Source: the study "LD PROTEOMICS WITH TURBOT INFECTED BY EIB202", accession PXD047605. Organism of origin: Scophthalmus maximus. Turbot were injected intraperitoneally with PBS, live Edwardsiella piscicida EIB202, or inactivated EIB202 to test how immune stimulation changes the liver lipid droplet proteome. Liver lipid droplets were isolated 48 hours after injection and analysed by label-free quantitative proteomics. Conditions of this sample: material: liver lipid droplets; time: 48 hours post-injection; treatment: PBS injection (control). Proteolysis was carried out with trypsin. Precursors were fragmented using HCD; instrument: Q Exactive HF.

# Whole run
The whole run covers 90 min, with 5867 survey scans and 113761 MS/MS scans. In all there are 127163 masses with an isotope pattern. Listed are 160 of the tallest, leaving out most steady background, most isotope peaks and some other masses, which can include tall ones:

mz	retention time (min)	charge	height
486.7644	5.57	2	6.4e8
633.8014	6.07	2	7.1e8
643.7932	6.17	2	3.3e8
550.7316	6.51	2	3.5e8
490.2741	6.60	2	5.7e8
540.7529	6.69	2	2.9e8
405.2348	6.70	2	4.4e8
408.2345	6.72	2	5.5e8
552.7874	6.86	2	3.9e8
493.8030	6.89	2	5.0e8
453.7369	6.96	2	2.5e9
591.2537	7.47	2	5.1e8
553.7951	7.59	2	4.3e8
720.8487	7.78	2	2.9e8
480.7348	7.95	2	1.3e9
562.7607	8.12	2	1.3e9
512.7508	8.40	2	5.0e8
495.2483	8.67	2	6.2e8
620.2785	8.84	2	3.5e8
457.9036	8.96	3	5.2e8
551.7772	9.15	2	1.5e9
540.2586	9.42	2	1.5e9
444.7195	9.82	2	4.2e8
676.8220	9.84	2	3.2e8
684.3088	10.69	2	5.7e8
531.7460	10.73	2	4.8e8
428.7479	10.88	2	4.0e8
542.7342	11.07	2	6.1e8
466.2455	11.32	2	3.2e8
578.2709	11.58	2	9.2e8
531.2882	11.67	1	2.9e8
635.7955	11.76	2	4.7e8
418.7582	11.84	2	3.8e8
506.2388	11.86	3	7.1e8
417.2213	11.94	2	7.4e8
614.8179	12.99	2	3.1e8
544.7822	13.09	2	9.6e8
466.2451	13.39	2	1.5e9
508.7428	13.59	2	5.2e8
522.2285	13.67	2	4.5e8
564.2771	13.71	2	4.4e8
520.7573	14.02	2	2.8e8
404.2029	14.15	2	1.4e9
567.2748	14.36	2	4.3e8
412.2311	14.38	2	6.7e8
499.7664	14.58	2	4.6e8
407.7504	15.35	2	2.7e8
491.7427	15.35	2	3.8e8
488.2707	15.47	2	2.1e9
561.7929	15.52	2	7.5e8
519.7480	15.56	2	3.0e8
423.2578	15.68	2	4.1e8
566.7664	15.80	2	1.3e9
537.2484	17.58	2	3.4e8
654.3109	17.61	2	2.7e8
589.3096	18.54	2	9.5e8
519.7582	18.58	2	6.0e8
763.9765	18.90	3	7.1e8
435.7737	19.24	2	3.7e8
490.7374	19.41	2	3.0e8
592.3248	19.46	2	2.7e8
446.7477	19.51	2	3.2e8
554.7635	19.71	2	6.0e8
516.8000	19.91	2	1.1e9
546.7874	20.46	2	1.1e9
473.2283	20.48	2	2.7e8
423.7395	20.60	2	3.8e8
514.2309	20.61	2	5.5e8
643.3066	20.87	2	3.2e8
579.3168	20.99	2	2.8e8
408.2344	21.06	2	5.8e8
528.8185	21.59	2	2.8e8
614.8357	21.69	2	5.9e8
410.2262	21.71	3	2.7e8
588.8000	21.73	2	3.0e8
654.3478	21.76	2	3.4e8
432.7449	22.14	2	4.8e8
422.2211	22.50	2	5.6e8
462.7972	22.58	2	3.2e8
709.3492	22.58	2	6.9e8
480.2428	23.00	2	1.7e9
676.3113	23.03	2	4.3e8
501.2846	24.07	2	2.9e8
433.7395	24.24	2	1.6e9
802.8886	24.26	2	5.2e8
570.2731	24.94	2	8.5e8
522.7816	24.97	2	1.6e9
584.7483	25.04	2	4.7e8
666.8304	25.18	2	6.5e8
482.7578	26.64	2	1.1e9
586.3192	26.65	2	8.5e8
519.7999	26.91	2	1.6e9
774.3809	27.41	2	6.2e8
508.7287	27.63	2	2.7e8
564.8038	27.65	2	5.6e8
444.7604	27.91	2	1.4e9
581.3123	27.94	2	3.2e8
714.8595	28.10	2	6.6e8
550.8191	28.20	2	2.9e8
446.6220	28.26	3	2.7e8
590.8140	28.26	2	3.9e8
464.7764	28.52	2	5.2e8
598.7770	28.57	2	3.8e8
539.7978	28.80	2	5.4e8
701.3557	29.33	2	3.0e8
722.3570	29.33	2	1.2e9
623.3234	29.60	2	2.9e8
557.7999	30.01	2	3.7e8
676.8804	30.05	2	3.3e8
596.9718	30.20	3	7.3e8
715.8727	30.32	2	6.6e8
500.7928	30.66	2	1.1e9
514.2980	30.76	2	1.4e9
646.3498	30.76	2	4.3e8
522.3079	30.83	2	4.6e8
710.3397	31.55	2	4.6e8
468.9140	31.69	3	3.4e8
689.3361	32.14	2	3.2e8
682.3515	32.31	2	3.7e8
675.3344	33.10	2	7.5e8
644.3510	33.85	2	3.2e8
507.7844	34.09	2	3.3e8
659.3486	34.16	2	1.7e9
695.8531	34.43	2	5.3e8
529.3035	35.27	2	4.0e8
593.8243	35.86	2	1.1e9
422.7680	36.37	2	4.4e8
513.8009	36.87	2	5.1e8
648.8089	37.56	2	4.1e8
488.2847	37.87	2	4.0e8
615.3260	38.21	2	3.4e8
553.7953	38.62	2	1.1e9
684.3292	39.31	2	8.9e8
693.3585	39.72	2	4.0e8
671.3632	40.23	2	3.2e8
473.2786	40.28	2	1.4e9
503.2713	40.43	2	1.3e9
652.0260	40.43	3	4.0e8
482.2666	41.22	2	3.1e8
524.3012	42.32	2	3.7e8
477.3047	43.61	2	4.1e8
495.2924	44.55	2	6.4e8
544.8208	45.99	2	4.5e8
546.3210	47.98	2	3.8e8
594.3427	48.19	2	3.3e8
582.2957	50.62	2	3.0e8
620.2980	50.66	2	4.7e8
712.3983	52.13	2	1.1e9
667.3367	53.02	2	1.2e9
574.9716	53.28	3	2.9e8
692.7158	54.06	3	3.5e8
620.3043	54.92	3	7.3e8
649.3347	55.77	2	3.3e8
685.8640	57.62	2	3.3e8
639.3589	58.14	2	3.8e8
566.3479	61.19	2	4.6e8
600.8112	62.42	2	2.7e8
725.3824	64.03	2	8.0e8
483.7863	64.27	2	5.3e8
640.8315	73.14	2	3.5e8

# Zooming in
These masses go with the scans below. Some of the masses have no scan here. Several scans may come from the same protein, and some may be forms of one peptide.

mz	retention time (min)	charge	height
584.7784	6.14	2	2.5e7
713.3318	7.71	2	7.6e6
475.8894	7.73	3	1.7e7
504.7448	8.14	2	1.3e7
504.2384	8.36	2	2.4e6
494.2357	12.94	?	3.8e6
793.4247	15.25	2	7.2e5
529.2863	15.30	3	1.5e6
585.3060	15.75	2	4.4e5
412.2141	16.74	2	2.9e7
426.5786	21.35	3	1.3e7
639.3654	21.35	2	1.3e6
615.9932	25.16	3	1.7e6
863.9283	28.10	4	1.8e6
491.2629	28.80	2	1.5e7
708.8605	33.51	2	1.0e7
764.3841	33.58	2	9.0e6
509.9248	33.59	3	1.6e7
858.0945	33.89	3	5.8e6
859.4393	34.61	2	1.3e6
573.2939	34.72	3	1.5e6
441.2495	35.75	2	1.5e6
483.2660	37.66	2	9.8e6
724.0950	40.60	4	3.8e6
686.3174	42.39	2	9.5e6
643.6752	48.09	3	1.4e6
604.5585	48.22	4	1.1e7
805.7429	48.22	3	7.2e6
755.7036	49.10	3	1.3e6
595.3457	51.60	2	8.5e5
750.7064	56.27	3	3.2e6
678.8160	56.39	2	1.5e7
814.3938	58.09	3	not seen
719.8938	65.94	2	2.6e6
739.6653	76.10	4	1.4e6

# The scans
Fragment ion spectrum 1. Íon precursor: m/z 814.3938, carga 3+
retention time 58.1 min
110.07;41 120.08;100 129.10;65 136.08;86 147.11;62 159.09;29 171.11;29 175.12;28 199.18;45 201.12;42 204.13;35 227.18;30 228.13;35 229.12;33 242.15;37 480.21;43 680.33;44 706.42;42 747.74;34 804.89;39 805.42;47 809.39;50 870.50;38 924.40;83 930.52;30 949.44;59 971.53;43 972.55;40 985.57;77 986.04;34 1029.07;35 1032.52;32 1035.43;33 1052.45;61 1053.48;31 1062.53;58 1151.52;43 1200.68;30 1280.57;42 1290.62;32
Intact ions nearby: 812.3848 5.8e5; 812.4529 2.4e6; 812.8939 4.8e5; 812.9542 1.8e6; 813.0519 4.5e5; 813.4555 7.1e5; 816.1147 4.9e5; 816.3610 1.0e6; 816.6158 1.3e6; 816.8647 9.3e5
Potential peptides:
1. GAIVM(ox)QGFELVEVQDETVM(ox)EGK	firm, 99%
Fragment annotation: y1+ at 147.11, y2+ at 204.13, y4+ at 480.21, y6+ at 680.33, y7+ at 809.39, y8+ at 924.40, y9+ at 1052.45, y10+ at 1151.52, y11+ at 1280.57, b3+ at 242.15, b9+ at 949.44, b10+ at 1062.53, b12+ at 1290.62, y1-H2O+ at 129.10, y9-NH3+ at 1035.43, int(TV) at 201.12, int(VQ) at 228.13, int(VE) at 229.12, imm. F at 120.08

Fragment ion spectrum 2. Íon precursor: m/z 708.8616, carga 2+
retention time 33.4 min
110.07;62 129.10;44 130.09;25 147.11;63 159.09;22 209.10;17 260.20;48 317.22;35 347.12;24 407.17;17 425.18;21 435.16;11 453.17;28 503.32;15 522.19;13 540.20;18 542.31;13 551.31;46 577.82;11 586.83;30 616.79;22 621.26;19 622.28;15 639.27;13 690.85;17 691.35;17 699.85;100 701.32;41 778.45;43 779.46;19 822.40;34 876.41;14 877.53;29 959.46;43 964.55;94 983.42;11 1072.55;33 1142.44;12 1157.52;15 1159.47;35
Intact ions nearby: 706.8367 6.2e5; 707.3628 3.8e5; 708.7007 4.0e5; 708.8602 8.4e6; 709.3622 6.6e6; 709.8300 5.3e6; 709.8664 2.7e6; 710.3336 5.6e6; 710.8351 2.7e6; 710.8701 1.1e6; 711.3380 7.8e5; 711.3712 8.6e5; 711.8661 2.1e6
Potential peptides:
1. EDAHSVFQSVGLK	firm, 99%
Fragment annotation: y1+ at 147.11, y2+ at 260.20, y3+ at 317.22, y5+ at 503.32, y7+ at 778.45, y9+ at 964.55, y10++ at 551.31, y11++ at 586.83, b4+ at 453.17, b5+ at 540.20, b6+ at 639.27, b11+ at 1157.52, y1-H2O+ at 129.10, y1-NH3+ at 130.09, y10-H2O++ at 542.31, y11-H2O++ at 577.82, b4-H2O+ at 435.16, b5-H2O+ at 522.19, b6-H2O+ at 621.26, b9-H2O+ at 983.42, a4+ at 425.18, p-H2O++ at 699.85, int(AH) at 209.10, imm. H at 110.07
Another precursor seems to contribute: WC(cam)LHSIC(cam)SDLK, 2+, precursor 709.83. Ions: b2+ at 347.12, y7+ at 822.40, y8+ at 959.46, y9+ at 1072.55, b9+ at 1159.47

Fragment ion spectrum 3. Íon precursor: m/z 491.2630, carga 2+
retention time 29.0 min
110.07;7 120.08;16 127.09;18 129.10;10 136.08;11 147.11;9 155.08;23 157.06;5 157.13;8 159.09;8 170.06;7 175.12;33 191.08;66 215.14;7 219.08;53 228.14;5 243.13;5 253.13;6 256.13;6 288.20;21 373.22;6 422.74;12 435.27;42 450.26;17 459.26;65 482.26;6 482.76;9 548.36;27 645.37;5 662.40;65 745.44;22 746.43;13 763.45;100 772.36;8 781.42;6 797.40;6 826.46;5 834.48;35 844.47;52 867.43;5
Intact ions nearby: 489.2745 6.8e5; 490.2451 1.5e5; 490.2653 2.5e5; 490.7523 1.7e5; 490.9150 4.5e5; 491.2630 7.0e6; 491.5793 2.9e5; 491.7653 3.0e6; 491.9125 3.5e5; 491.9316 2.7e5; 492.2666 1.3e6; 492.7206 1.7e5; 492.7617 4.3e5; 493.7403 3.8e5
Potential peptides:
1. M(ox)ATNLFIR	firm, 99%
Fragment annotation: y1+ at 175.12, y2+ at 288.20, y3+ at 435.27, y4+ at 548.36, y5+ at 662.40, y6+ at 763.45, y7+ at 834.48, b2+ at 219.08, y5-NH3+ at 645.37, y6-H2O+ at 745.44, y6-H2O++ at 373.22, b2-CH4SO+ at 155.08, b3-CH4SO+ at 256.13, a2+ at 191.08, p-CH4SO++ at 459.26, p-H2O++ at 482.26, int(NL) at 228.14, imm. F at 120.08

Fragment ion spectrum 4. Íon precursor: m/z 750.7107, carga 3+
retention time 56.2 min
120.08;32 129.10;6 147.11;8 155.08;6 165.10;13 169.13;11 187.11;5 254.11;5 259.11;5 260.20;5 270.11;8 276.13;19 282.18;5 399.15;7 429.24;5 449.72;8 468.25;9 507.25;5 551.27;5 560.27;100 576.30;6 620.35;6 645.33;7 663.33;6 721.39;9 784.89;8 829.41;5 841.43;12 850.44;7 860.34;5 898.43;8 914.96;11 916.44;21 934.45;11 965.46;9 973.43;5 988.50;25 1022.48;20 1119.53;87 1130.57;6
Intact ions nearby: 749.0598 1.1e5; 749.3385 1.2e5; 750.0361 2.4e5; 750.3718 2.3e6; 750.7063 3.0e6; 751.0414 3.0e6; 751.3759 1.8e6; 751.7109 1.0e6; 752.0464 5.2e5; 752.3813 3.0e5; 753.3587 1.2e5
Potential peptides:
1. VSLEFSPSSPVPGDETTMQLK isolated at M+1	firm, 99%
Fragment annotation: y1+ at 147.11, y2+ at 260.20, y5+ at 620.35, y6+ at 721.39, y7+ at 850.44, y8+ at 965.46, y9+ at 1022.48, y10+ at 1119.53, y10++ at 560.27, b2+ at 187.11, b4+ at 429.24, b5+ at 576.30, b6+ at 663.33, b9+ at 934.45, b11+ at 1130.57, y1-H2O+ at 129.10, y10-H2O++ at 551.27, y15-H2O++ at 784.89, b3-H2O+ at 282.18, b6-H2O+ at 645.33, b8-H2O+ at 829.41, b9-H2O+ at 916.44, int(PG) at 155.08, int(PGD) at 270.11, int(PGDE) at 399.15, int(PSSPV) at 468.25, imm. F at 120.08

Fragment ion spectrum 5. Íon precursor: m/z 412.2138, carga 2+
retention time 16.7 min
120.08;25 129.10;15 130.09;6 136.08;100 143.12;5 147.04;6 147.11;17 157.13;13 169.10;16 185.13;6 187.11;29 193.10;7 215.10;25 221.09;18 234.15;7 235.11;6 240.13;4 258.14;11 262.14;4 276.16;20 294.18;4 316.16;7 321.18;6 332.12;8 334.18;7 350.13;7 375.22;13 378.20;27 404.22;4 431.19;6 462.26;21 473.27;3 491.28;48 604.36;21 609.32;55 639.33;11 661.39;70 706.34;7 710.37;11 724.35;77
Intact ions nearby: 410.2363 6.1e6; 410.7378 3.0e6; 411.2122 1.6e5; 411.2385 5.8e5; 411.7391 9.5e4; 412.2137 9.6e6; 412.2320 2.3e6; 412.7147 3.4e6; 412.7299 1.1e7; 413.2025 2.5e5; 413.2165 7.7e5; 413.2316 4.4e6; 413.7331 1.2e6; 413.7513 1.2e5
Potential peptides:
1. VDFSVEK	firm, 99%
Fragment annotation: y1+ at 147.11, y2+ at 276.16, y3+ at 375.22, y4+ at 462.26, y5+ at 609.32, y6+ at 724.35, b2+ at 215.10, y1-H2O+ at 129.10, y1-NH3+ at 130.09, y2-H2O+ at 258.14, y6-H2O+ at 706.34, b4-H2O+ at 431.19, a2+ at 187.11, a3+ at 334.18, int(FS) at 235.11, int(DFS-H2O) at 332.12, int(DFS) at 350.13, imm. F at 120.08
Another precursor seems to contribute: YGILGSSK, 2+, precursor 412.73. Ions: b2+ at 221.09, y2+ at 234.15, y3+ at 321.18, y4+ at 378.20, y5+ at 491.28, y6+ at 604.36, y7+ at 661.39

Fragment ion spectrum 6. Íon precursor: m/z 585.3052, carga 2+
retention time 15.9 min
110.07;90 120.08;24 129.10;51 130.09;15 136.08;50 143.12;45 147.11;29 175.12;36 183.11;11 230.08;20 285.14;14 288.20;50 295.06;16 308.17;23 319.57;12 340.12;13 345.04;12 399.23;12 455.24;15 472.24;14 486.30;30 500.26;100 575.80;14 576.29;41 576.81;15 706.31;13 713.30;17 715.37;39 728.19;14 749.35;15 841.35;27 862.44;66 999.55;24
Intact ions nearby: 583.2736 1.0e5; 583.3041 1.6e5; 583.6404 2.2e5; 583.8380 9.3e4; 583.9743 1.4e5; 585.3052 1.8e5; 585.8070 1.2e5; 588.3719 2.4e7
Potential peptides:
1. AVHFNDTPIR	firm, 99%
Fragment annotation: y1+ at 175.12, y2+ at 288.20, y4+ at 486.30, y6+ at 715.37, y7+ at 862.44, y8++ at 500.26, b3+ at 308.17, b4+ at 455.24, b5++ at 285.14, a2+ at 143.12, p-H2O++ at 576.29, int(ND) at 230.08, imm. H at 110.07, imm. F at 120.08

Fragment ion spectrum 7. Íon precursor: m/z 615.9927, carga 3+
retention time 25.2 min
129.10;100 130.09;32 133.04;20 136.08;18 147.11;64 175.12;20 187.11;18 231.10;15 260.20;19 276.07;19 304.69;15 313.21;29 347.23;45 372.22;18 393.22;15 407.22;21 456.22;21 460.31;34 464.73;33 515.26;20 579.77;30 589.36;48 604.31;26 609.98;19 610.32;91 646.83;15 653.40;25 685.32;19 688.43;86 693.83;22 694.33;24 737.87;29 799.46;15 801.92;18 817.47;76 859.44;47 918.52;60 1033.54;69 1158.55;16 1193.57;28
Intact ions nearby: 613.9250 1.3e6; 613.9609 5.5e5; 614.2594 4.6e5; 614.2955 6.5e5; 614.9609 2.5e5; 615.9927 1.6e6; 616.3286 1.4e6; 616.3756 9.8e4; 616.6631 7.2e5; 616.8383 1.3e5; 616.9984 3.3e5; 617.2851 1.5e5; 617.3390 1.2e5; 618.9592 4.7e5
Potential peptides:
1. KDKPLAC(cam)DTEVEISIK	firm, 99%
Fragment annotation: y1+ at 147.11, y2+ at 260.20, y3+ at 347.23, y4+ at 460.31, y5+ at 589.36, y6+ at 688.43, y7+ at 817.47, y8+ at 918.52, y9+ at 1033.54, y10+ at 1193.57, y13++ at 737.87, y14++ at 801.92, y15++ at 859.44, b3+ at 372.22, b6+ at 653.40, b7++ at 407.22, b8++ at 464.73, b9++ at 515.26, b10+ at 1158.55, b10++ at 579.77, b12++ at 693.83, y1-H2O+ at 129.10, y1-NH3+ at 130.09, y7-H2O+ at 799.46, b8-NH3++ at 456.22, b12-NH3++ at 685.32, p-H2O+++ at 609.98, p-NH3+++ at 610.32, int(TE) at 231.10, int(C(cam)D) at 276.07, imm. C(cam) at 133.04, b12++ isotope at 694.33

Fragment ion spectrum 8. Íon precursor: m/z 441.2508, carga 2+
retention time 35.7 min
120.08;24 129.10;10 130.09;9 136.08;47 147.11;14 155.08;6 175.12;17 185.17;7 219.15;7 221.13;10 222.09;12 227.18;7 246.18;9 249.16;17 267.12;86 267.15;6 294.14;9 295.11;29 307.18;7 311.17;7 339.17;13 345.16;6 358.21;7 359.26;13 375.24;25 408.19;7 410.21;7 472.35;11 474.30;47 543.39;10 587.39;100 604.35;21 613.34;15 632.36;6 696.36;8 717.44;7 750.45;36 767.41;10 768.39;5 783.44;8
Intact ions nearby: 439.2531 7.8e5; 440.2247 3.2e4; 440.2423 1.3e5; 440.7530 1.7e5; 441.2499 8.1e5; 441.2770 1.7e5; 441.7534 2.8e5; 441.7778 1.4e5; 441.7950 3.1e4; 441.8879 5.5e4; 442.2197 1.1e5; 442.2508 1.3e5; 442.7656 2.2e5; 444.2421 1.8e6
Potential peptides:
1. MYLVLSR	firm, 99%
Fragment annotation: y1+ at 175.12, y3+ at 375.24, y4+ at 474.30, y5+ at 587.39, y6+ at 750.45, b2+ at 295.11, b3+ at 408.19, y3-NH3+ at 358.21, a2+ at 267.12, imm. Y at 136.08

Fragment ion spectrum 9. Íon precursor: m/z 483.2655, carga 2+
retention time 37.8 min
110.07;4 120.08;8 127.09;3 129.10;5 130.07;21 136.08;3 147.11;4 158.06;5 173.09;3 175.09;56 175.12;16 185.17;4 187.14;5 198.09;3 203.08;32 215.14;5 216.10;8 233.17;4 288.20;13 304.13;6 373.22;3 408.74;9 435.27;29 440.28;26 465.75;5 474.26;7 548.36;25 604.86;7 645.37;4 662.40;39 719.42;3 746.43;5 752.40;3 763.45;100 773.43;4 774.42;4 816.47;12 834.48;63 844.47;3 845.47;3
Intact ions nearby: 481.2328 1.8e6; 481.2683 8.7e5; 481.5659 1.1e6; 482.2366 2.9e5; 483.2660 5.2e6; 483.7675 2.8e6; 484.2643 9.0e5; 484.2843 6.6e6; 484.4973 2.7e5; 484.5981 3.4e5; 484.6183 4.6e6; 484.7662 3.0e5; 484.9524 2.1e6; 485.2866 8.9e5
Against scan 3, this peptide measures about 16.00 Da lighter. Shared peaks include scan 3's y1+, y2+, y3+, y4+, y5+, y6+ and y7+. Moved by the same mass: that scan's b2+ to 203.08.
Potential peptides:
1. MATNLFIR	firm, 99%
Fragment annotation: y1+ at 175.12, y2+ at 288.20, y3+ at 435.27, y4+ at 548.36, y5+ at 662.40, y6+ at 763.45, y7+ at 834.48, b2+ at 203.08, b3+ at 304.13, y5-NH3+ at 645.37, y6-NH3+ at 746.43, y6-H2O++ at 373.22, y7-H2O+ at 816.47, y7-H2O++ at 408.74, a2+ at 175.09, p-H2O++ at 474.26, int(AT) at 173.09, int(TN-H2O) at 198.09, int(TN) at 216.10, imm. F at 120.08

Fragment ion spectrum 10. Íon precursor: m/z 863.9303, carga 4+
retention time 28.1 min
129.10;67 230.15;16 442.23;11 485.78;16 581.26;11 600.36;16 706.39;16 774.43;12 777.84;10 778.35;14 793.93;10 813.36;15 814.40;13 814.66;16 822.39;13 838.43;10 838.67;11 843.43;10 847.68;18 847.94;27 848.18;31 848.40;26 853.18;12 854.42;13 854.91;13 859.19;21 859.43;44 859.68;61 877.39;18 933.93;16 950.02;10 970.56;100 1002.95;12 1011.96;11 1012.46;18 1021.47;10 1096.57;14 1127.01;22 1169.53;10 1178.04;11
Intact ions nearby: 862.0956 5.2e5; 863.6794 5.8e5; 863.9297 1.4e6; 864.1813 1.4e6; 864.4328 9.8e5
Potential peptides:
1. TPYHETGHHTVFM(ox)AQLSSPDTKPVSALEVQK isolated at M+1	good, 90%
Fragment annotation: y7+ at 774.43, y9+ at 970.56, y9++ at 485.78, y11++ at 600.36, y13++ at 706.39, y20++ at 1096.57, b10++ at 581.26, b13++ at 777.84, b14++ at 813.36, b15++ at 877.39, b16++ at 933.93, b20++ at 1127.01, y1-H2O+ at 129.10, b18-H2O++ at 1011.96, b18-NH3++ at 1012.46, p-CH4SO++++ at 847.68, p-H2O++++ at 859.19, p-NH3++++ at 859.43, int(TK) at 230.15, int(PDTK) at 442.23, b13++ isotope at 778.35, p-CH4SO++++ isotope at 847.94, p-NH3++++ isotope at 859.68

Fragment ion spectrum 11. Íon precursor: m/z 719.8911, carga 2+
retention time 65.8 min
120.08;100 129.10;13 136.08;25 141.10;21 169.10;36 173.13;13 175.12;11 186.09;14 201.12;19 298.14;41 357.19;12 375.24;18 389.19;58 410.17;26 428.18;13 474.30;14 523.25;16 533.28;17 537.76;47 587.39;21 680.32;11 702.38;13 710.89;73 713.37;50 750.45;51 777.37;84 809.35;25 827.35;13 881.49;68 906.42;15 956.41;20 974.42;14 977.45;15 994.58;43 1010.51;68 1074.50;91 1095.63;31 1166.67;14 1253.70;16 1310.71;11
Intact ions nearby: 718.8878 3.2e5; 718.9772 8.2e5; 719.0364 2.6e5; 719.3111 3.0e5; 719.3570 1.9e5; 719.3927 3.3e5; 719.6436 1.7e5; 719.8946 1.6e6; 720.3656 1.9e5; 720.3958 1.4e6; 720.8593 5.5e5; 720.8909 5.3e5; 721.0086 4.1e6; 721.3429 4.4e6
Relative to scan 8, the neutral mass is about 557.28 Da heavier. The peaks in common include scan 8's y1+, y3+, y4+, y5+ and y6+.
Potential peptides:
1. QGSATLMYLVLSR	firm, 99%
Fragment annotation: y1+ at 175.12, y3+ at 375.24, y4+ at 474.30, y5+ at 587.39, y6+ at 750.45, y7+ at 881.49, y8+ at 994.58, y9+ at 1095.63, y10+ at 1166.67, y11+ at 1253.70, y12+ at 1310.71, b2+ at 186.09, b5-NH3+ at 428.18, p-H2O++ at 710.89, imm. Y at 136.08

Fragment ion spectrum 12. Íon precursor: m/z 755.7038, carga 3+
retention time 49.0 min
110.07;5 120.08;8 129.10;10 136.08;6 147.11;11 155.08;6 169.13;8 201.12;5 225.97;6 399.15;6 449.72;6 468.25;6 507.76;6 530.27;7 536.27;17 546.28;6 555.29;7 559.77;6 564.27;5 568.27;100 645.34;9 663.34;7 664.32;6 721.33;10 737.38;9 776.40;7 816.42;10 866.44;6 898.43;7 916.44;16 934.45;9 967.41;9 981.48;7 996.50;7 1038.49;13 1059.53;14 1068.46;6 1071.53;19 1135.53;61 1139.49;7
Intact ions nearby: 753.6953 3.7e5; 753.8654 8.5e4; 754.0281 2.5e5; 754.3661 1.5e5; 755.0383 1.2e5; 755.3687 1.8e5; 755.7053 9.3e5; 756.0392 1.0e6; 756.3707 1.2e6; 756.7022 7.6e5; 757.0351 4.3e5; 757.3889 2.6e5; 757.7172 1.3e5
Potential peptides:
1. VSLEFSPSSPVPGDETTM(ox)QLK	good, 90%
Fragment annotation: y1+ at 147.11, y6+ at 737.38, y7+ at 866.44, y9+ at 1038.49, y10+ at 1135.53, y10++ at 568.27, b6+ at 663.34, b9+ at 934.45, y1-H2O+ at 129.10, y10-CH4SO+ at 1071.53, y10-CH4SO++ at 536.27, b6-H2O+ at 645.34, b9-H2O+ at 916.44, int(PG) at 155.08, int(SL) at 201.12, int(PGDE) at 399.15, int(PSSPV) at 468.25, imm. F at 120.08

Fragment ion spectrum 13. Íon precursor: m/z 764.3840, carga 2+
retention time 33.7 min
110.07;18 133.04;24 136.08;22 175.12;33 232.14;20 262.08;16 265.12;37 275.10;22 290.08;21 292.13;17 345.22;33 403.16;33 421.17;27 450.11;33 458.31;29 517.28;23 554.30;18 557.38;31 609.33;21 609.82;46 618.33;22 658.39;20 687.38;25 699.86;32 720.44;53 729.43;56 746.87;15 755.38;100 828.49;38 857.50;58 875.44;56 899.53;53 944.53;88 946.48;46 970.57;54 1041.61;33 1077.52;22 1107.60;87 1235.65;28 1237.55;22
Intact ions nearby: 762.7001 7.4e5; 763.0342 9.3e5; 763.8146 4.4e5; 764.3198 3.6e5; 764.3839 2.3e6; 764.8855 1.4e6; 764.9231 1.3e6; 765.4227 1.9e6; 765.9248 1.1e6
Potential peptides:
1. EYQYSHYVIGLR	firm, 99%
Fragment annotation: y1+ at 175.12, y3+ at 345.22, y4+ at 458.31, y5+ at 557.38, y6+ at 720.44, y7+ at 857.50, y8+ at 944.53, y9+ at 1107.60, y9++ at 554.30, y10+ at 1235.65, y10++ at 618.33, y11++ at 699.86, b3+ at 421.17, y10-H2O++ at 609.33, y10-NH3++ at 609.82, b2-H2O+ at 275.10, b3-H2O+ at 403.16, a2+ at 265.12, p-H2O++ at 755.38, int(YQ) at 292.13, imm. H at 110.07, imm. Y at 136.08
Another precursor seems to contribute: C(cam)EC(cam)MAGMAVGLDGR, 2+, precursor 763.82. Ions: y2+ at 232.14, b2+ at 290.08, b3+ at 450.11, y5+ at 517.28, y7+ at 687.38, y9+ at 875.44, y10+ at 946.48, y11+ at 1077.52, y12+ at 1237.55

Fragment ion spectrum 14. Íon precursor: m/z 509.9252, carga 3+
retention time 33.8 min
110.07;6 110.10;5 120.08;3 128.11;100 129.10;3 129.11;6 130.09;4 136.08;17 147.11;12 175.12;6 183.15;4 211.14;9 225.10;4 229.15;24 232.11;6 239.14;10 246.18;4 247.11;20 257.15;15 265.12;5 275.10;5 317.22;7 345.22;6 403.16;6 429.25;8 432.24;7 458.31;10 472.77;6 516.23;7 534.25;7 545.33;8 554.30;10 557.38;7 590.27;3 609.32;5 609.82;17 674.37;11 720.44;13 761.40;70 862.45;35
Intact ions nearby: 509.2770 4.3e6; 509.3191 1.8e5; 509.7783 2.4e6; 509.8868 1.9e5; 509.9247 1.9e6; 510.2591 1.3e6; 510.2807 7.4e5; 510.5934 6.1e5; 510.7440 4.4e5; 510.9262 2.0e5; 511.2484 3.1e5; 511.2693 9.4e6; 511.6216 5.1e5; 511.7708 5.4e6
Same neutral mass as scan 13, in a different charge state and at about the same time. The peaks in common include scan 13's y1+, y3+, y4+, y5+, y6+ and y9++.
Potential peptides:
1. EYQYSHYVIGLR	firm, 99%
Fragment annotation: y1+ at 175.12, y3+ at 345.22, y4+ at 458.31, y5+ at 557.38, y6+ at 720.44, y7++ at 429.25, y8++ at 472.77, y9++ at 554.30, y10-H2O++ at 609.32, y10-NH3++ at 609.82, b2-H2O+ at 275.10, b3-H2O+ at 403.16, a2+ at 265.12, imm. H at 110.07, imm. R at 129.11, imm. Y at 136.08

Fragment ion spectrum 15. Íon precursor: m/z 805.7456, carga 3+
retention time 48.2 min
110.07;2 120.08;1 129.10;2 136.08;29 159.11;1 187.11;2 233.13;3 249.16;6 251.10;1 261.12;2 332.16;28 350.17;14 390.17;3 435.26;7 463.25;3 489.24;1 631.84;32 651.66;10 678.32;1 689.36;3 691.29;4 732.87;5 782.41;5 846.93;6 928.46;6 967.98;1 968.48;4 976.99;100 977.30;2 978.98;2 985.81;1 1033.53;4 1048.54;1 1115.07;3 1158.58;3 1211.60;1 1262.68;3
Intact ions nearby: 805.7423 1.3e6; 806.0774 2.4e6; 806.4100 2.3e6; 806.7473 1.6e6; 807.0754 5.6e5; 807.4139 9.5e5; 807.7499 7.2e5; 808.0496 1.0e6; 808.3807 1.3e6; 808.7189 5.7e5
Potential peptides:
1. VSYIPYEVSDPVEC(cam)LHVRPR	firm, 99%
Fragment annotation: y10+ at 1262.68, y10++ at 631.84, y11++ at 689.36, y12++ at 732.87, y13++ at 782.41, y14++ at 846.93, y15++ at 928.46, y16++ at 976.99, y17++ at 1033.53, y18++ at 1115.07, y19++ at 1158.58, b2+ at 187.11, b3+ at 350.17, b4+ at 463.25, y8-H2O+ at 1048.54, y16-H2O++ at 967.98, y16-NH3++ at 968.48, b3-H2O+ at 332.16, a2+ at 159.11, a4+ at 435.26, int(PY-CO) at 233.13, int(SY) at 251.10, int(PY) at 261.12, int(PYE) at 390.17, int(PYEV) at 489.24, int(PYEVSD) at 691.29, imm. H at 110.07, imm. Y at 136.08

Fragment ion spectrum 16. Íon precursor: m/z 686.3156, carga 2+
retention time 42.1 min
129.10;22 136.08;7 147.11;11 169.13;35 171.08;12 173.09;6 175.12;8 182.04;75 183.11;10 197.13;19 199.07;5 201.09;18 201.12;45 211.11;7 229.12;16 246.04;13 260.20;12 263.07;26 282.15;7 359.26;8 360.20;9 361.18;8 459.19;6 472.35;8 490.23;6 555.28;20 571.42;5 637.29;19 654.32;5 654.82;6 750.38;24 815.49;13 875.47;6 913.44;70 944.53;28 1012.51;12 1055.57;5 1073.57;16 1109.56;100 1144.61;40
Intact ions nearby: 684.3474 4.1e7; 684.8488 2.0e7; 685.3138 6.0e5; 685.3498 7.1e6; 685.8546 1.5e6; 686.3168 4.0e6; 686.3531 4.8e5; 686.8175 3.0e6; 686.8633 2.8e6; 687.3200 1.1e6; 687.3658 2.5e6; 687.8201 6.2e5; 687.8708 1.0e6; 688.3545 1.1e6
Potential peptides:
1. DM(ox)PVYLFEGER	firm, 99%
Fragment annotation: y1+ at 175.12, y3+ at 361.18, y4+ at 490.23, y5+ at 637.29, y6+ at 750.38, y7+ at 913.44, y8+ at 1012.51, y9+ at 1109.56, y9++ at 555.28, b2+ at 263.07, b4+ at 459.19, b2-CH4SO+ at 199.07, p-CH4SO++ at 654.32, imm. Y at 136.08, p-CH4SO++ isotope at 654.82

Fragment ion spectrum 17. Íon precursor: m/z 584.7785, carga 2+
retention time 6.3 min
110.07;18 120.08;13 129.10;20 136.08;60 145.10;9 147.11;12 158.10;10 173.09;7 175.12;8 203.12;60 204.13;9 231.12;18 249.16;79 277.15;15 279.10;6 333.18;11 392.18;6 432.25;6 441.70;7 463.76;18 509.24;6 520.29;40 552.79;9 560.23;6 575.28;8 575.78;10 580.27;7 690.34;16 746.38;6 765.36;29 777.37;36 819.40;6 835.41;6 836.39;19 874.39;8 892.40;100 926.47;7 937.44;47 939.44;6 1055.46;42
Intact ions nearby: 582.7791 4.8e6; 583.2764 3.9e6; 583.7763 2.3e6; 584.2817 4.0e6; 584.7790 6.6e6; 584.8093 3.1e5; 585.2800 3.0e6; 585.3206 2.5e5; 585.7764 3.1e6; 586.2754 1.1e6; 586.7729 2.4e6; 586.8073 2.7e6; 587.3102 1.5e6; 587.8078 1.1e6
Potential peptides:
1. IYDSGSNVEGK	firm, 99%
Fragment annotation: y1+ at 147.11, y2+ at 204.13, y3+ at 333.18, y4+ at 432.25, y7+ at 690.34, y8+ at 777.37, y9+ at 892.40, y10+ at 1055.46, b2+ at 277.15, b3+ at 392.18, y1-H2O+ at 129.10, y9-H2O+ at 874.39, a2+ at 249.16, int(YD) at 279.10, imm. Y at 136.08

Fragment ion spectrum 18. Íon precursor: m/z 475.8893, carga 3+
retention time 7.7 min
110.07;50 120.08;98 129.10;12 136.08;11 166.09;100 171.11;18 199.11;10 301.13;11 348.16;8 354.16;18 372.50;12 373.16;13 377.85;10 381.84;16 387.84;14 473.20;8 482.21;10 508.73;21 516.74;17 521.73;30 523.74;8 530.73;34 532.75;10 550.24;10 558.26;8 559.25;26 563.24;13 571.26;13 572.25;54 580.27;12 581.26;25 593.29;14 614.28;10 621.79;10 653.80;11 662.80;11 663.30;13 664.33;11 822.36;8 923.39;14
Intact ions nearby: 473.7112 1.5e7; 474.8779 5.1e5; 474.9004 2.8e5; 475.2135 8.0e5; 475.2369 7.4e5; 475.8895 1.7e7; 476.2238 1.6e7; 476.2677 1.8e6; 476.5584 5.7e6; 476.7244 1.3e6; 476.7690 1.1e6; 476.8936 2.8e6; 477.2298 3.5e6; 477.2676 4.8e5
Potential peptides:
1. TPYHETGHHTVF	firm, 99%
Fragment annotation: y1+ at 166.09, y9++ at 532.75, y10++ at 614.28, y11++ at 662.80, b2+ at 199.11, b8+ at 923.39, b9++ at 530.73, b10++ at 581.26, y9-H2O++ at 523.74, y11-H2O++ at 653.80, b9-H2O++ at 521.73, b10-H2O++ at 572.25, b11-H2O++ at 621.79, a2+ at 171.11, int(YH) at 301.13, imm. H at 110.07, imm. F at 120.08, imm. Y at 136.08, y11++ isotope at 663.30

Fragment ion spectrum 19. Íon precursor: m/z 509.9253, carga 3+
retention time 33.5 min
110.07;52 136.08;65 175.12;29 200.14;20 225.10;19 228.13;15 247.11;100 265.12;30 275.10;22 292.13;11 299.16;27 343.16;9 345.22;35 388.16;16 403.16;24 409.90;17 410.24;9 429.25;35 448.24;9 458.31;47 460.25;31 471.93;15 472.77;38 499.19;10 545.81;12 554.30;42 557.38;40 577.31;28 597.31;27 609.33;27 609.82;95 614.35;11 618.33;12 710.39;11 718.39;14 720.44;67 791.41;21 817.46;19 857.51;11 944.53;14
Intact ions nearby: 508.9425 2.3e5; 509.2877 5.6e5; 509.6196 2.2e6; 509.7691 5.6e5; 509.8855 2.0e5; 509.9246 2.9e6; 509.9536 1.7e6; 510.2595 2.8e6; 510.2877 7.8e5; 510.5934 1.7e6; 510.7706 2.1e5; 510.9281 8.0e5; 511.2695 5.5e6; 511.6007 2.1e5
The same precursor as scan 14 and at about the same time. Shared peaks include that scan's y1+, y3+, y4+, y5+, y6+, y7++, y8++ and y9++.
Potential peptides:
1. EYQYSHYVIGLR	firm, 99%
Fragment annotation: y1+ at 175.12, y3+ at 345.22, y4+ at 458.31, y5+ at 557.38, y6+ at 720.44, y7+ at 857.51, y7++ at 429.25, y8+ at 944.53, y8++ at 472.77, y9++ at 554.30, y10++ at 618.33, y10-H2O++ at 609.33, y10-NH3++ at 609.82, b2-H2O+ at 275.10, b3-H2O+ at 403.16, a2+ at 265.12, int(SH) at 225.10, int(YQ) at 292.13, int(YSH) at 388.16, imm. H at 110.07, imm. Y at 136.08

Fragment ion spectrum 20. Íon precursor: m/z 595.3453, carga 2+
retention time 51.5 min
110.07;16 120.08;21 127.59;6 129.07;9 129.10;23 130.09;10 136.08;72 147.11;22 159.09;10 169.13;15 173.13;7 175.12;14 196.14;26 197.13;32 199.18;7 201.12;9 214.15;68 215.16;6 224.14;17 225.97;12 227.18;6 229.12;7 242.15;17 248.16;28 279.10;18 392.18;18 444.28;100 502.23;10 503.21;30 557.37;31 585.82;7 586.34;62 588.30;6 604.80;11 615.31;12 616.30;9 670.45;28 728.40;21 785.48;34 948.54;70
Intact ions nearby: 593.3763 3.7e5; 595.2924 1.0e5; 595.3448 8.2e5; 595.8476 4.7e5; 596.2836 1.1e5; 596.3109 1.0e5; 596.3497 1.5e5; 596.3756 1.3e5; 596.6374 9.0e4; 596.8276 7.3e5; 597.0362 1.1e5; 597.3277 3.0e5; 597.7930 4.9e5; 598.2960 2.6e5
Potential peptides:
1. QIYDLLPVTK	firm, 99%
Fragment annotation: y1+ at 147.11, y2+ at 248.16, y4+ at 444.28, y5+ at 557.37, y6+ at 670.45, y7+ at 785.48, y8+ at 948.54, b2+ at 242.15, y1-H2O+ at 129.10, y1-NH3+ at 130.09, b2-H2O+ at 224.14, b4-H2O+ at 502.23, b4-NH3+ at 503.21, b5-H2O+ at 615.31, b5-NH3+ at 616.30, b6-H2O+ at 728.40, a2+ at 214.15, p-H2O++ at 586.34, int(PV-CO) at 169.13, int(VT-CO) at 173.13, int(PV) at 197.13, int(LL-CO) at 199.18, int(VT) at 201.12, int(LL) at 227.18, int(DL) at 229.12, int(YD) at 279.10, int(IYD) at 392.18, imm. Y at 136.08

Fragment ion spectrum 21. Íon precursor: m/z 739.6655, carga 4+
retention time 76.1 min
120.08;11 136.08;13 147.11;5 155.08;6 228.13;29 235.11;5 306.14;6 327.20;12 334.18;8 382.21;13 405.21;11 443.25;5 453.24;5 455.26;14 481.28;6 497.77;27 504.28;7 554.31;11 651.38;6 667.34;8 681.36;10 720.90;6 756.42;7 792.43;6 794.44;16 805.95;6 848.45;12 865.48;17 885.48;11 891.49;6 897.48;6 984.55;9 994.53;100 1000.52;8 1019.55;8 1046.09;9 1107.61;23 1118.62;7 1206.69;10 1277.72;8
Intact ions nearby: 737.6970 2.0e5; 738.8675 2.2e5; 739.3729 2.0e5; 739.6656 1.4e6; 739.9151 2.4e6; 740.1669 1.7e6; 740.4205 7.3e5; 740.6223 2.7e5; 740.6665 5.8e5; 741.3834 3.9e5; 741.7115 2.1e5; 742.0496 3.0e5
Potential peptides:
1. LNVQPEIAPGVQVVAYAVLPSENVIAHK	firm, 99%
Fragment annotation: y1+ at 147.11, y8+ at 897.48, y9+ at 994.53, y9++ at 497.77, y10+ at 1107.61, y10++ at 554.31, y11+ at 1206.69, y12+ at 1277.72, y13++ at 720.90, y14++ at 756.42, y15++ at 805.95, y20++ at 1046.09, b2+ at 228.13, b3+ at 327.20, b4+ at 455.26, b6+ at 681.36, b7+ at 794.44, b8+ at 865.48, b10+ at 1019.55, b11+ at 1118.62, b8-NH3+ at 848.45, int(PG) at 155.08, int(AY) at 235.11, int(AYA) at 306.14, int(VAY) at 334.18, int(PGVQ) at 382.21, int(VAYA) at 405.21, int(PGVQV) at 481.28, imm. Y at 136.08

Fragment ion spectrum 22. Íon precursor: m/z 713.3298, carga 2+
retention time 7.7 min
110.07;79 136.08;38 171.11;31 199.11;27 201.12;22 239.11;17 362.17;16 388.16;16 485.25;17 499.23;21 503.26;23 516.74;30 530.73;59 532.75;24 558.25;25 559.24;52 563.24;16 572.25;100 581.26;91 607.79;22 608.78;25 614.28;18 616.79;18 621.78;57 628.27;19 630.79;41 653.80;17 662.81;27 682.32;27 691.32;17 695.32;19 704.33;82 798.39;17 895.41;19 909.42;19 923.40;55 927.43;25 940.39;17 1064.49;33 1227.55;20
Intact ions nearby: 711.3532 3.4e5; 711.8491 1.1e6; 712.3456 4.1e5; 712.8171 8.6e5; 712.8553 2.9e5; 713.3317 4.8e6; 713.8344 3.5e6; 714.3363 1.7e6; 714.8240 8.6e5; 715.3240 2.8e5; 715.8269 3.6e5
Same neutral mass as scan 18, in a different charge state and at about the same time. The peaks in common include that scan's b2+, b8+, b9++, b10++, y9++, y10++ and y11++.
Potential peptides:
1. TPYHETGHHTVF	firm, 99%
Fragment annotation: y4+ at 503.26, y7+ at 798.39, y8+ at 927.43, y9+ at 1064.49, y9++ at 532.75, y10+ at 1227.55, y10++ at 614.28, y11++ at 662.81, b2+ at 199.11, b3+ at 362.17, b4+ at 499.23, b5+ at 628.27, b8+ at 923.40, b9++ at 530.73, b10++ at 581.26, b11++ at 630.79, y4-H2O+ at 485.25, y8-H2O+ at 909.42, y11-H2O++ at 653.80, b10-H2O++ at 572.25, b11-H2O++ at 621.78, a2+ at 171.11, a8+ at 895.41, p-H2O++ at 704.33, int(TV) at 201.12, int(HT) at 239.11, imm. H at 110.07, imm. Y at 136.08

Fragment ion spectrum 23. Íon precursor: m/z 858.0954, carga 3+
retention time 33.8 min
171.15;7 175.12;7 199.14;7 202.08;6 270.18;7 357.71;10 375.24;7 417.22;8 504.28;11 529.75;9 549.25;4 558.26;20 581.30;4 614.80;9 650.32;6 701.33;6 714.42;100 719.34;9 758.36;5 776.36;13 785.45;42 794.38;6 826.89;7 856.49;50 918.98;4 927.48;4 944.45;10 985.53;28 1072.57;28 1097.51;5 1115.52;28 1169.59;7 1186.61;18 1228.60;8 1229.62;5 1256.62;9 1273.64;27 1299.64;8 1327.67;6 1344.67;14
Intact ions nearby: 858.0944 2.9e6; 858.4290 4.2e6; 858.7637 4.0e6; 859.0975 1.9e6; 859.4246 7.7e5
Potential peptides:
1. VVAM(ox)SGSAGPAGGGLASNSEAAPIETVR	firm, 99%
Fragment annotation: y1+ at 175.12, y3+ at 375.24, y4+ at 504.28, y6+ at 714.42, y6++ at 357.71, y7+ at 785.45, y8+ at 856.49, y9+ at 985.53, y10+ at 1072.57, y11+ at 1186.61, y12+ at 1273.64, y13+ at 1344.67, y20++ at 927.48, b2+ at 199.14, b3+ at 270.18, b4+ at 417.22, b8+ at 719.34, b9+ at 776.36, b11+ at 944.45, b14+ at 1115.52, b15+ at 1228.60, b16+ at 1299.64, y11-NH3+ at 1169.59, y12-NH3+ at 1256.62, b8-H2O+ at 701.33, b9-H2O+ at 758.36, b14-H2O+ at 1097.51, a2+ at 171.15, int(SN) at 202.08

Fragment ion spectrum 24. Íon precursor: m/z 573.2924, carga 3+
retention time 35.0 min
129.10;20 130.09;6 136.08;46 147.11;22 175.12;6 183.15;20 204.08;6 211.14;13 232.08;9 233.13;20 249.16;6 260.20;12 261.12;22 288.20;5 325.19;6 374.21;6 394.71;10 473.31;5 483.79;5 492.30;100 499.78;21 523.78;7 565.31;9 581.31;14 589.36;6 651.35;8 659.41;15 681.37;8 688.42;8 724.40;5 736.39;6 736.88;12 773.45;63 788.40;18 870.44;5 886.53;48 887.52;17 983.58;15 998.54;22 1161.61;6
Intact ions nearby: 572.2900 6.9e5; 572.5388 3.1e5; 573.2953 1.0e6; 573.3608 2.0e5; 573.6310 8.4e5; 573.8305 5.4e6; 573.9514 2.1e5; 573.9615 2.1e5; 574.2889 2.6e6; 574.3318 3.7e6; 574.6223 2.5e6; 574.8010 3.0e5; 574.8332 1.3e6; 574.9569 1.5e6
Compared with scan 7, this peptide measures about 128.10 Da lighter. Recurring here: that scan's y1+, y2+, y5+ and y6+.
Potential peptides:
1. DKPLAC(cam)DTEVEISIK	good, 90%
Fragment annotation: y1+ at 147.11, y2+ at 260.20, y5+ at 589.36, y6+ at 688.42, y1-H2O+ at 129.10, y1-NH3+ at 130.09
Another precursor seems to contribute: YPINSVNVLK, 2+, precursor 573.83. Ions: b2+ at 261.12, b3+ at 374.21, y4+ at 473.31, y6+ at 659.41, y7+ at 773.45, b7+ at 788.40, y8+ at 886.53, y9+ at 983.58

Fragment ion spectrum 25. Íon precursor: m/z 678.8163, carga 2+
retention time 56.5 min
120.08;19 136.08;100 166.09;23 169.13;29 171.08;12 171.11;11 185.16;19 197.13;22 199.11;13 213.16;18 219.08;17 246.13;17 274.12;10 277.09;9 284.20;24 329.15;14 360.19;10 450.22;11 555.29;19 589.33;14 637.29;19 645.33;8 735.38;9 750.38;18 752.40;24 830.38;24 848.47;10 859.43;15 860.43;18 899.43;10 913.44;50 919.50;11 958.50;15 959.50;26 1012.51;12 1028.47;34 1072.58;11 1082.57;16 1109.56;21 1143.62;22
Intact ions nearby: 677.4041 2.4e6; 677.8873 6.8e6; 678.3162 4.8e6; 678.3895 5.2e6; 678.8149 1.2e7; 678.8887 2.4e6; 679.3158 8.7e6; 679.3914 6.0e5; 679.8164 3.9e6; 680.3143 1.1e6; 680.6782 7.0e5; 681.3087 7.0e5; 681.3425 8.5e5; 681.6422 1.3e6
Potential peptides:
1. DMPVYLFEGER isolated at M+1	good, 90%
Fragment annotation: y5+ at 637.29, y6+ at 750.38, y7+ at 913.44, y8+ at 1012.51, y9+ at 1109.56, y9++ at 555.29, a2+ at 219.08, int(PVY) at 360.19, imm. F at 120.08, imm. Y at 136.08

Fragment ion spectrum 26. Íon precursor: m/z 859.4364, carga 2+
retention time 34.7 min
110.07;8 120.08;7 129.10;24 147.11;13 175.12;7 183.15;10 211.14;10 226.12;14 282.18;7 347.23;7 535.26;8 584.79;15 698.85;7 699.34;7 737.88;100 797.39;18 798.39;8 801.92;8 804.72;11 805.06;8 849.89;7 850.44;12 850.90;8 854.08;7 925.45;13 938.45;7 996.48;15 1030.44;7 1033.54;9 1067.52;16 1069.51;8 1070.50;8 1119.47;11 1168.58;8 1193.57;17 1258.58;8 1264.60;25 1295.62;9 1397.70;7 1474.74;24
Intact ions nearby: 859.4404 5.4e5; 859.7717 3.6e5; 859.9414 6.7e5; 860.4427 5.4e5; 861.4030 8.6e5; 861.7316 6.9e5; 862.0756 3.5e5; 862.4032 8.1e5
Compared with scan 7, the neutral mass is about 128.10 Da lighter. The peaks in common include scan 7's y1+, y3+, y9+, y10+, y13++ and y14++. Shifted by that mass: that scan's b10+ to 1030.44 (b9+ here).
Potential peptides:
1. DKPLAC(cam)DTEVEISIK	firm, 99%
Fragment annotation: y1+ at 147.11, y3+ at 347.23, y9+ at 1033.54, y10+ at 1193.57, y11+ at 1264.60, y13+ at 1474.74, y13++ at 737.88, y14++ at 801.92, b9+ at 1030.44, y1-H2O+ at 129.10, b2-H2O+ at 226.12, p-H2O++ at 850.44, int(PL-CO) at 183.15, int(PL) at 211.14, int(PLA) at 282.18

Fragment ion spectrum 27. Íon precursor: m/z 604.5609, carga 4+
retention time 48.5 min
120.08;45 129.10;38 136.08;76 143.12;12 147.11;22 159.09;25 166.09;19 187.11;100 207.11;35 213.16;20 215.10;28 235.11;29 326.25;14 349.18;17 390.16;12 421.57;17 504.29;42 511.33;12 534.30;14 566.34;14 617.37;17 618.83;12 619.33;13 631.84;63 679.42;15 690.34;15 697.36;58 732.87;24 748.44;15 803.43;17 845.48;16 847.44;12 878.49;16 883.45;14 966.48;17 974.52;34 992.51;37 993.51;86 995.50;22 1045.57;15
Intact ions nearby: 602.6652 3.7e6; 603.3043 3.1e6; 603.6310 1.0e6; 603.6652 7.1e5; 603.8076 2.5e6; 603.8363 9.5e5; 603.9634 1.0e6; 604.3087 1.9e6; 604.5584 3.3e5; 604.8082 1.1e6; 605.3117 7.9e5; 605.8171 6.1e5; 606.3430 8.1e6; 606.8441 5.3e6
Same neutral mass as scan 15, at another charge and at about the same time. Shared peaks include scan 15's b2+, y10++ and y12++.
Potential peptides:
1. VSYIPYEVSDPVEC(cam)LHVRPR	tentative, 60%
2. another sequence or form	tentative, 40%
Fragment annotation: y10++ at 631.84, y10+++ at 421.57, y12++ at 732.87, b2+ at 187.11, imm. Y at 136.08
Another precursor seems to contribute: YAEDLLPM(ox)LK, 2+, precursor 604.81. Ions: y1+ at 147.11, b2+ at 235.11, y4+ at 504.29, y5+ at 617.37, y7+ at 845.48, y8+ at 974.52, y9+ at 1045.57

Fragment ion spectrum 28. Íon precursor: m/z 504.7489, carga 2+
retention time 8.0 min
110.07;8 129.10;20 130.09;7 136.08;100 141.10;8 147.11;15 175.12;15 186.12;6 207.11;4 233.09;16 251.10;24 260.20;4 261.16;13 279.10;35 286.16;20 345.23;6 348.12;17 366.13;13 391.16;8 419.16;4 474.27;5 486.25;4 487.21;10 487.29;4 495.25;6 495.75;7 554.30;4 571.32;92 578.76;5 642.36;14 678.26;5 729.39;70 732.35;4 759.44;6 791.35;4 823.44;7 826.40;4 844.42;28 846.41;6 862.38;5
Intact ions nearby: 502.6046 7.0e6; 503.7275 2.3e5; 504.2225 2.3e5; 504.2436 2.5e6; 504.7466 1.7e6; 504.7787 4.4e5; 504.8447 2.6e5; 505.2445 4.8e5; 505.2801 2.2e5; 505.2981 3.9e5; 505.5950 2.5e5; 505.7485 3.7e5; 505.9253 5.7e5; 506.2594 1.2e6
Potential peptides:
1. YDSAPEVAR isolated at M+1	good, 90%
Fragment annotation: y1+ at 175.12, y3+ at 345.23, y4+ at 474.27, y5+ at 571.32, y5++ at 286.16, y6+ at 642.36, y7+ at 729.39, y8+ at 844.42, b2+ at 279.10, b3+ at 366.13, y5-NH3+ at 554.30, y8-H2O+ at 826.40, b3-H2O+ at 348.12, b4-H2O+ at 419.16, a2+ at 251.10, imm. Y at 136.08

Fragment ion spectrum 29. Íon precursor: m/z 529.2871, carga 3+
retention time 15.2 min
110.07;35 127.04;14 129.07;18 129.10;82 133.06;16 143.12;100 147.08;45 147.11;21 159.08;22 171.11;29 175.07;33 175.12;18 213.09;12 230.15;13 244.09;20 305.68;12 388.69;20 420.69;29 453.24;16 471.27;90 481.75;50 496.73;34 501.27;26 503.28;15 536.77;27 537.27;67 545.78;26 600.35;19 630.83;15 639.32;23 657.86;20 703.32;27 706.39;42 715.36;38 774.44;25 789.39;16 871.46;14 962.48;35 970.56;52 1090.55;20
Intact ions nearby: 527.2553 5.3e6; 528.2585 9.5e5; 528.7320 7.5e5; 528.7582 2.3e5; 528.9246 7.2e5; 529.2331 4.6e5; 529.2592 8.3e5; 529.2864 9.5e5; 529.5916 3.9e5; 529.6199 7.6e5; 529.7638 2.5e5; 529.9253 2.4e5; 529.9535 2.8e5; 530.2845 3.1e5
Potential peptides:
1. SSPDTKPVSALEVQK	firm, 99%
Fragment annotation: y1+ at 147.11, y4+ at 503.28, y7+ at 774.44, y9+ at 970.56, y11++ at 600.35, y12++ at 657.86, y13++ at 706.39, b2+ at 175.07, y1-H2O+ at 129.10, a2+ at 147.08

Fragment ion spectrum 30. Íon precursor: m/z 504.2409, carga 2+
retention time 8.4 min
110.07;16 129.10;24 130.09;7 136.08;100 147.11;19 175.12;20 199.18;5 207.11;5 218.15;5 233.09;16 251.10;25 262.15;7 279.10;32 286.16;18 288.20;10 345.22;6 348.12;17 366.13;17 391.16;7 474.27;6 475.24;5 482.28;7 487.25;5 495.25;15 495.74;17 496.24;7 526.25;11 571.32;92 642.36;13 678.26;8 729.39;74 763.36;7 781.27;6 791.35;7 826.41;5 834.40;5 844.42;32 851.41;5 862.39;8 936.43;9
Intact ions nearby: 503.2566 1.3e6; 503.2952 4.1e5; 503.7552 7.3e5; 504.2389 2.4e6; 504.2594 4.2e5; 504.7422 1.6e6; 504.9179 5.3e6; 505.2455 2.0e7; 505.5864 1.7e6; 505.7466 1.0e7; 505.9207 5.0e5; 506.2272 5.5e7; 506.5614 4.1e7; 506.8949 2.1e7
Potential peptides:
1. YDSAPEVAR	good, 90%
Fragment annotation: y1+ at 175.12, y3+ at 345.22, y4+ at 474.27, y5+ at 571.32, y5++ at 286.16, y6+ at 642.36, y7+ at 729.39, y8+ at 844.42, b2+ at 279.10, b3+ at 366.13, y8-H2O+ at 826.41, b3-H2O+ at 348.12, a2+ at 251.10, imm. Y at 136.08

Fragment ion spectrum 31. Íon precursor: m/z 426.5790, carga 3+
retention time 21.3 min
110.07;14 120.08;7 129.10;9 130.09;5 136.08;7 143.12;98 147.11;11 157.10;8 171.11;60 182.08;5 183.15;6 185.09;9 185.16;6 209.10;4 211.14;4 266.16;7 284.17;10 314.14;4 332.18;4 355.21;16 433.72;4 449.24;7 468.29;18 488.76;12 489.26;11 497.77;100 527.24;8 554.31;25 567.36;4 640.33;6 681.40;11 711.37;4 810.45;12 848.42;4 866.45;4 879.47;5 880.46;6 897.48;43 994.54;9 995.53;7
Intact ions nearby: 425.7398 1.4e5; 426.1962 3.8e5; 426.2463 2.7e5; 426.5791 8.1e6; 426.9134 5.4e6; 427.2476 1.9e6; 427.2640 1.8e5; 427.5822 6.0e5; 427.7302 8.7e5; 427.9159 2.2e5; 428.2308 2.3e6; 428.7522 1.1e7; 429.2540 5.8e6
Relative to scan 21, the neutral mass is about 1677.92 Da lighter. Recurring here: that scan's y1+, y8+, y9++ and y10++.
Potential peptides:
1. AVLPSENVIAHK	firm, 99%
Fragment annotation: y1+ at 147.11, y3+ at 355.21, y4+ at 468.29, y5+ at 567.36, y6+ at 681.40, y8+ at 897.48, y8++ at 449.24, y9++ at 497.77, y9+++ at 332.18, y10++ at 554.31, b2+ at 171.11, b7+ at 711.37, y1-H2O+ at 129.10, y1-NH3+ at 130.09, y2-H2O+ at 266.16, y8-H2O+ at 879.47, y9-H2O++ at 488.76, y9-NH3++ at 489.26, a2+ at 143.12, int(PS-CO) at 157.10, int(LP-CO) at 183.15, int(PS) at 185.09, int(AH) at 209.10, int(LP) at 211.14, int(PSE) at 314.14, int(PSENV) at 527.24, int(PSENVI) at 640.33, imm. H at 110.07

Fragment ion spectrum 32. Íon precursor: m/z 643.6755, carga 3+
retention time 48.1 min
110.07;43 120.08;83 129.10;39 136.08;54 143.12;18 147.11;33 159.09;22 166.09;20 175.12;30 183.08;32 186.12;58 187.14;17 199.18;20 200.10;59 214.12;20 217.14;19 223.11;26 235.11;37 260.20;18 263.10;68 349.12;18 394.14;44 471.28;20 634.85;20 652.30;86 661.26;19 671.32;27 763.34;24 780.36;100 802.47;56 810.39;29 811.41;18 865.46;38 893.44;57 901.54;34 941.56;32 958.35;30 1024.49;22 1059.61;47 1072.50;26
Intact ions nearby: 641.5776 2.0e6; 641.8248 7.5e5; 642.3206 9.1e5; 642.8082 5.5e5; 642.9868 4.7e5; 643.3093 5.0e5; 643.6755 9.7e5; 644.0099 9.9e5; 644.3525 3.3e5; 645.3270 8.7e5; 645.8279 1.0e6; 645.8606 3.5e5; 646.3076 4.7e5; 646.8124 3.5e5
Potential peptides:
1. AQPGSLC(cam)GVSAVDQSVLIK	good, 90%
Fragment annotation: y1+ at 147.11, y2+ at 260.20, y3++ at 187.14, y7+ at 802.47, y8+ at 901.54, y10+ at 1059.61, y17++ at 865.46, b2+ at 200.10, y1-H2O+ at 129.10, b2-NH3+ at 183.08

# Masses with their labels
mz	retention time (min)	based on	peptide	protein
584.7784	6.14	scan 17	IYDSGSNVEGK	Alpha-2-macroglobulin (A0A2U9B3I5)
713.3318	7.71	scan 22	TPYHETGHHTVF	Alpha-2-macroglobulin (A0A2U9B3I5)
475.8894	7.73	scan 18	TPYHETGHHTVF	Alpha-2-macroglobulin (A0A2U9B3I5)
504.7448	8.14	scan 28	YDSAPEVAR isolated at M+1	Alpha-2-macroglobulin (A0A2U9B3I5)
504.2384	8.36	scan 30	YDSAPEVAR	Alpha-2-macroglobulin (A0A2U9B3I5)
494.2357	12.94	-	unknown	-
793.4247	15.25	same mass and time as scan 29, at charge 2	SSPDTKPVSALEVQK	Alpha-2-macroglobulin (A0A2U9B3I5)
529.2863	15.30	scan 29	SSPDTKPVSALEVQK	Alpha-2-macroglobulin (A0A2U9B3I5)
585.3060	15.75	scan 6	AVHFNDTPIR	Alpha-2-macroglobulin (A0A2U9B3I5)
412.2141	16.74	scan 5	VDFSVEK	Alpha-2-macroglobulin (A0A2U9B3I5)
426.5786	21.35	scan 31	AVLPSENVIAHK	Alpha-2-macroglobulin (A0A2U9B3I5)
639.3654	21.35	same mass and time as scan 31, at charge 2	AVLPSENVIAHK	Alpha-2-macroglobulin (A0A2U9B3I5)
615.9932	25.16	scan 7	KDKPLAC(cam)DTEVEISIK	Alpha-2-macroglobulin (A0A2U9B3I5)
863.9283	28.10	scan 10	TPYHETGHHTVFM(ox)AQLSSPDTKPVSALEVQK isolated at M+1	Alpha-2-macroglobulin (A0A2U9B3I5)
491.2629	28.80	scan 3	M(ox)ATNLFIR	Alpha-2-macroglobulin (A0A2U9B3I5)
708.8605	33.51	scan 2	EDAHSVFQSVGLK	Alpha-2-macroglobulin (A0A2U9B3I5)
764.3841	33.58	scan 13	EYQYSHYVIGLR	Alpha-2-macroglobulin (A0A2U9B3I5)
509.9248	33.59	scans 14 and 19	EYQYSHYVIGLR	Alpha-2-macroglobulin (A0A2U9B3I5)
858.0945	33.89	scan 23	VVAM(ox)SGSAGPAGGGLASNSEAAPIETVR	Alpha-2-macroglobulin (A0A2U9B3I5)
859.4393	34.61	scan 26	DKPLAC(cam)DTEVEISIK	Alpha-2-macroglobulin (A0A2U9B3I5)
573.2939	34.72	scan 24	DKPLAC(cam)DTEVEISIK	Alpha-2-macroglobulin (A0A2U9B3I5)
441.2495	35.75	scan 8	MYLVLSR	Alpha-2-macroglobulin (A0A2U9B3I5)
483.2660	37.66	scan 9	MATNLFIR	Alpha-2-macroglobulin (A0A2U9B3I5)
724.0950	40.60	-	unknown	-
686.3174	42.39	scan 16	DM(ox)PVYLFEGER	Alpha-2-macroglobulin (A0A2U9B3I5)
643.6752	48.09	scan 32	AQPGSLC(cam)GVSAVDQSVLIK	Alpha-2-macroglobulin (A0A2U9B3I5)
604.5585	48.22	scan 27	VSYIPYEVSDPVEC(cam)LHVRPR (uncertain)	Alpha-2-macroglobulin (A0A2U9B3I5), if the peptide is right
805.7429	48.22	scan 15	VSYIPYEVSDPVEC(cam)LHVRPR	Alpha-2-macroglobulin (A0A2U9B3I5)
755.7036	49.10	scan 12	VSLEFSPSSPVPGDETTM(ox)QLK	Alpha-2-macroglobulin (A0A2U9B3I5)
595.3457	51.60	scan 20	QIYDLLPVTK	Alpha-2-macroglobulin (A0A2U9B3I5)
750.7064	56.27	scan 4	VSLEFSPSSPVPGDETTMQLK isolated at M+1	Alpha-2-macroglobulin (A0A2U9B3I5)
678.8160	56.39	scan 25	DMPVYLFEGER isolated at M+1	Alpha-2-macroglobulin (A0A2U9B3I5)
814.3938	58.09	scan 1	GAIVM(ox)QGFELVEVQDETVM(ox)EGK	Alpha-2-macroglobulin (A0A2U9B3I5)
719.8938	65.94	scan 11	QGSATLMYLVLSR	Alpha-2-macroglobulin (A0A2U9B3I5)
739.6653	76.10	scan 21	LNVQPEIAPGVQVVAYAVLPSENVIAHK	Alpha-2-macroglobulin (A0A2U9B3I5)

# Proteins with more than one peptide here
- Scans 1, 2, 3, 4, 5, 6, 7, 8, 9, 10, 11, 12, 13, 14, 15, 16, 17, 18, 19, 20, 21, 22, 23, 24, 25, 26, 28, 29, 30, 31 and 32: 23 peptides of Alpha-2-macroglobulin (SMAX5B_008390, A0A2U9B3I5). These scans cover residues 367-377, 380-400, 447-493, 501-535, 540-574, 580-619, 629-658, 669-689, 700-720 and 725-752 of its 1927 residues. Scan 27 may belong here too.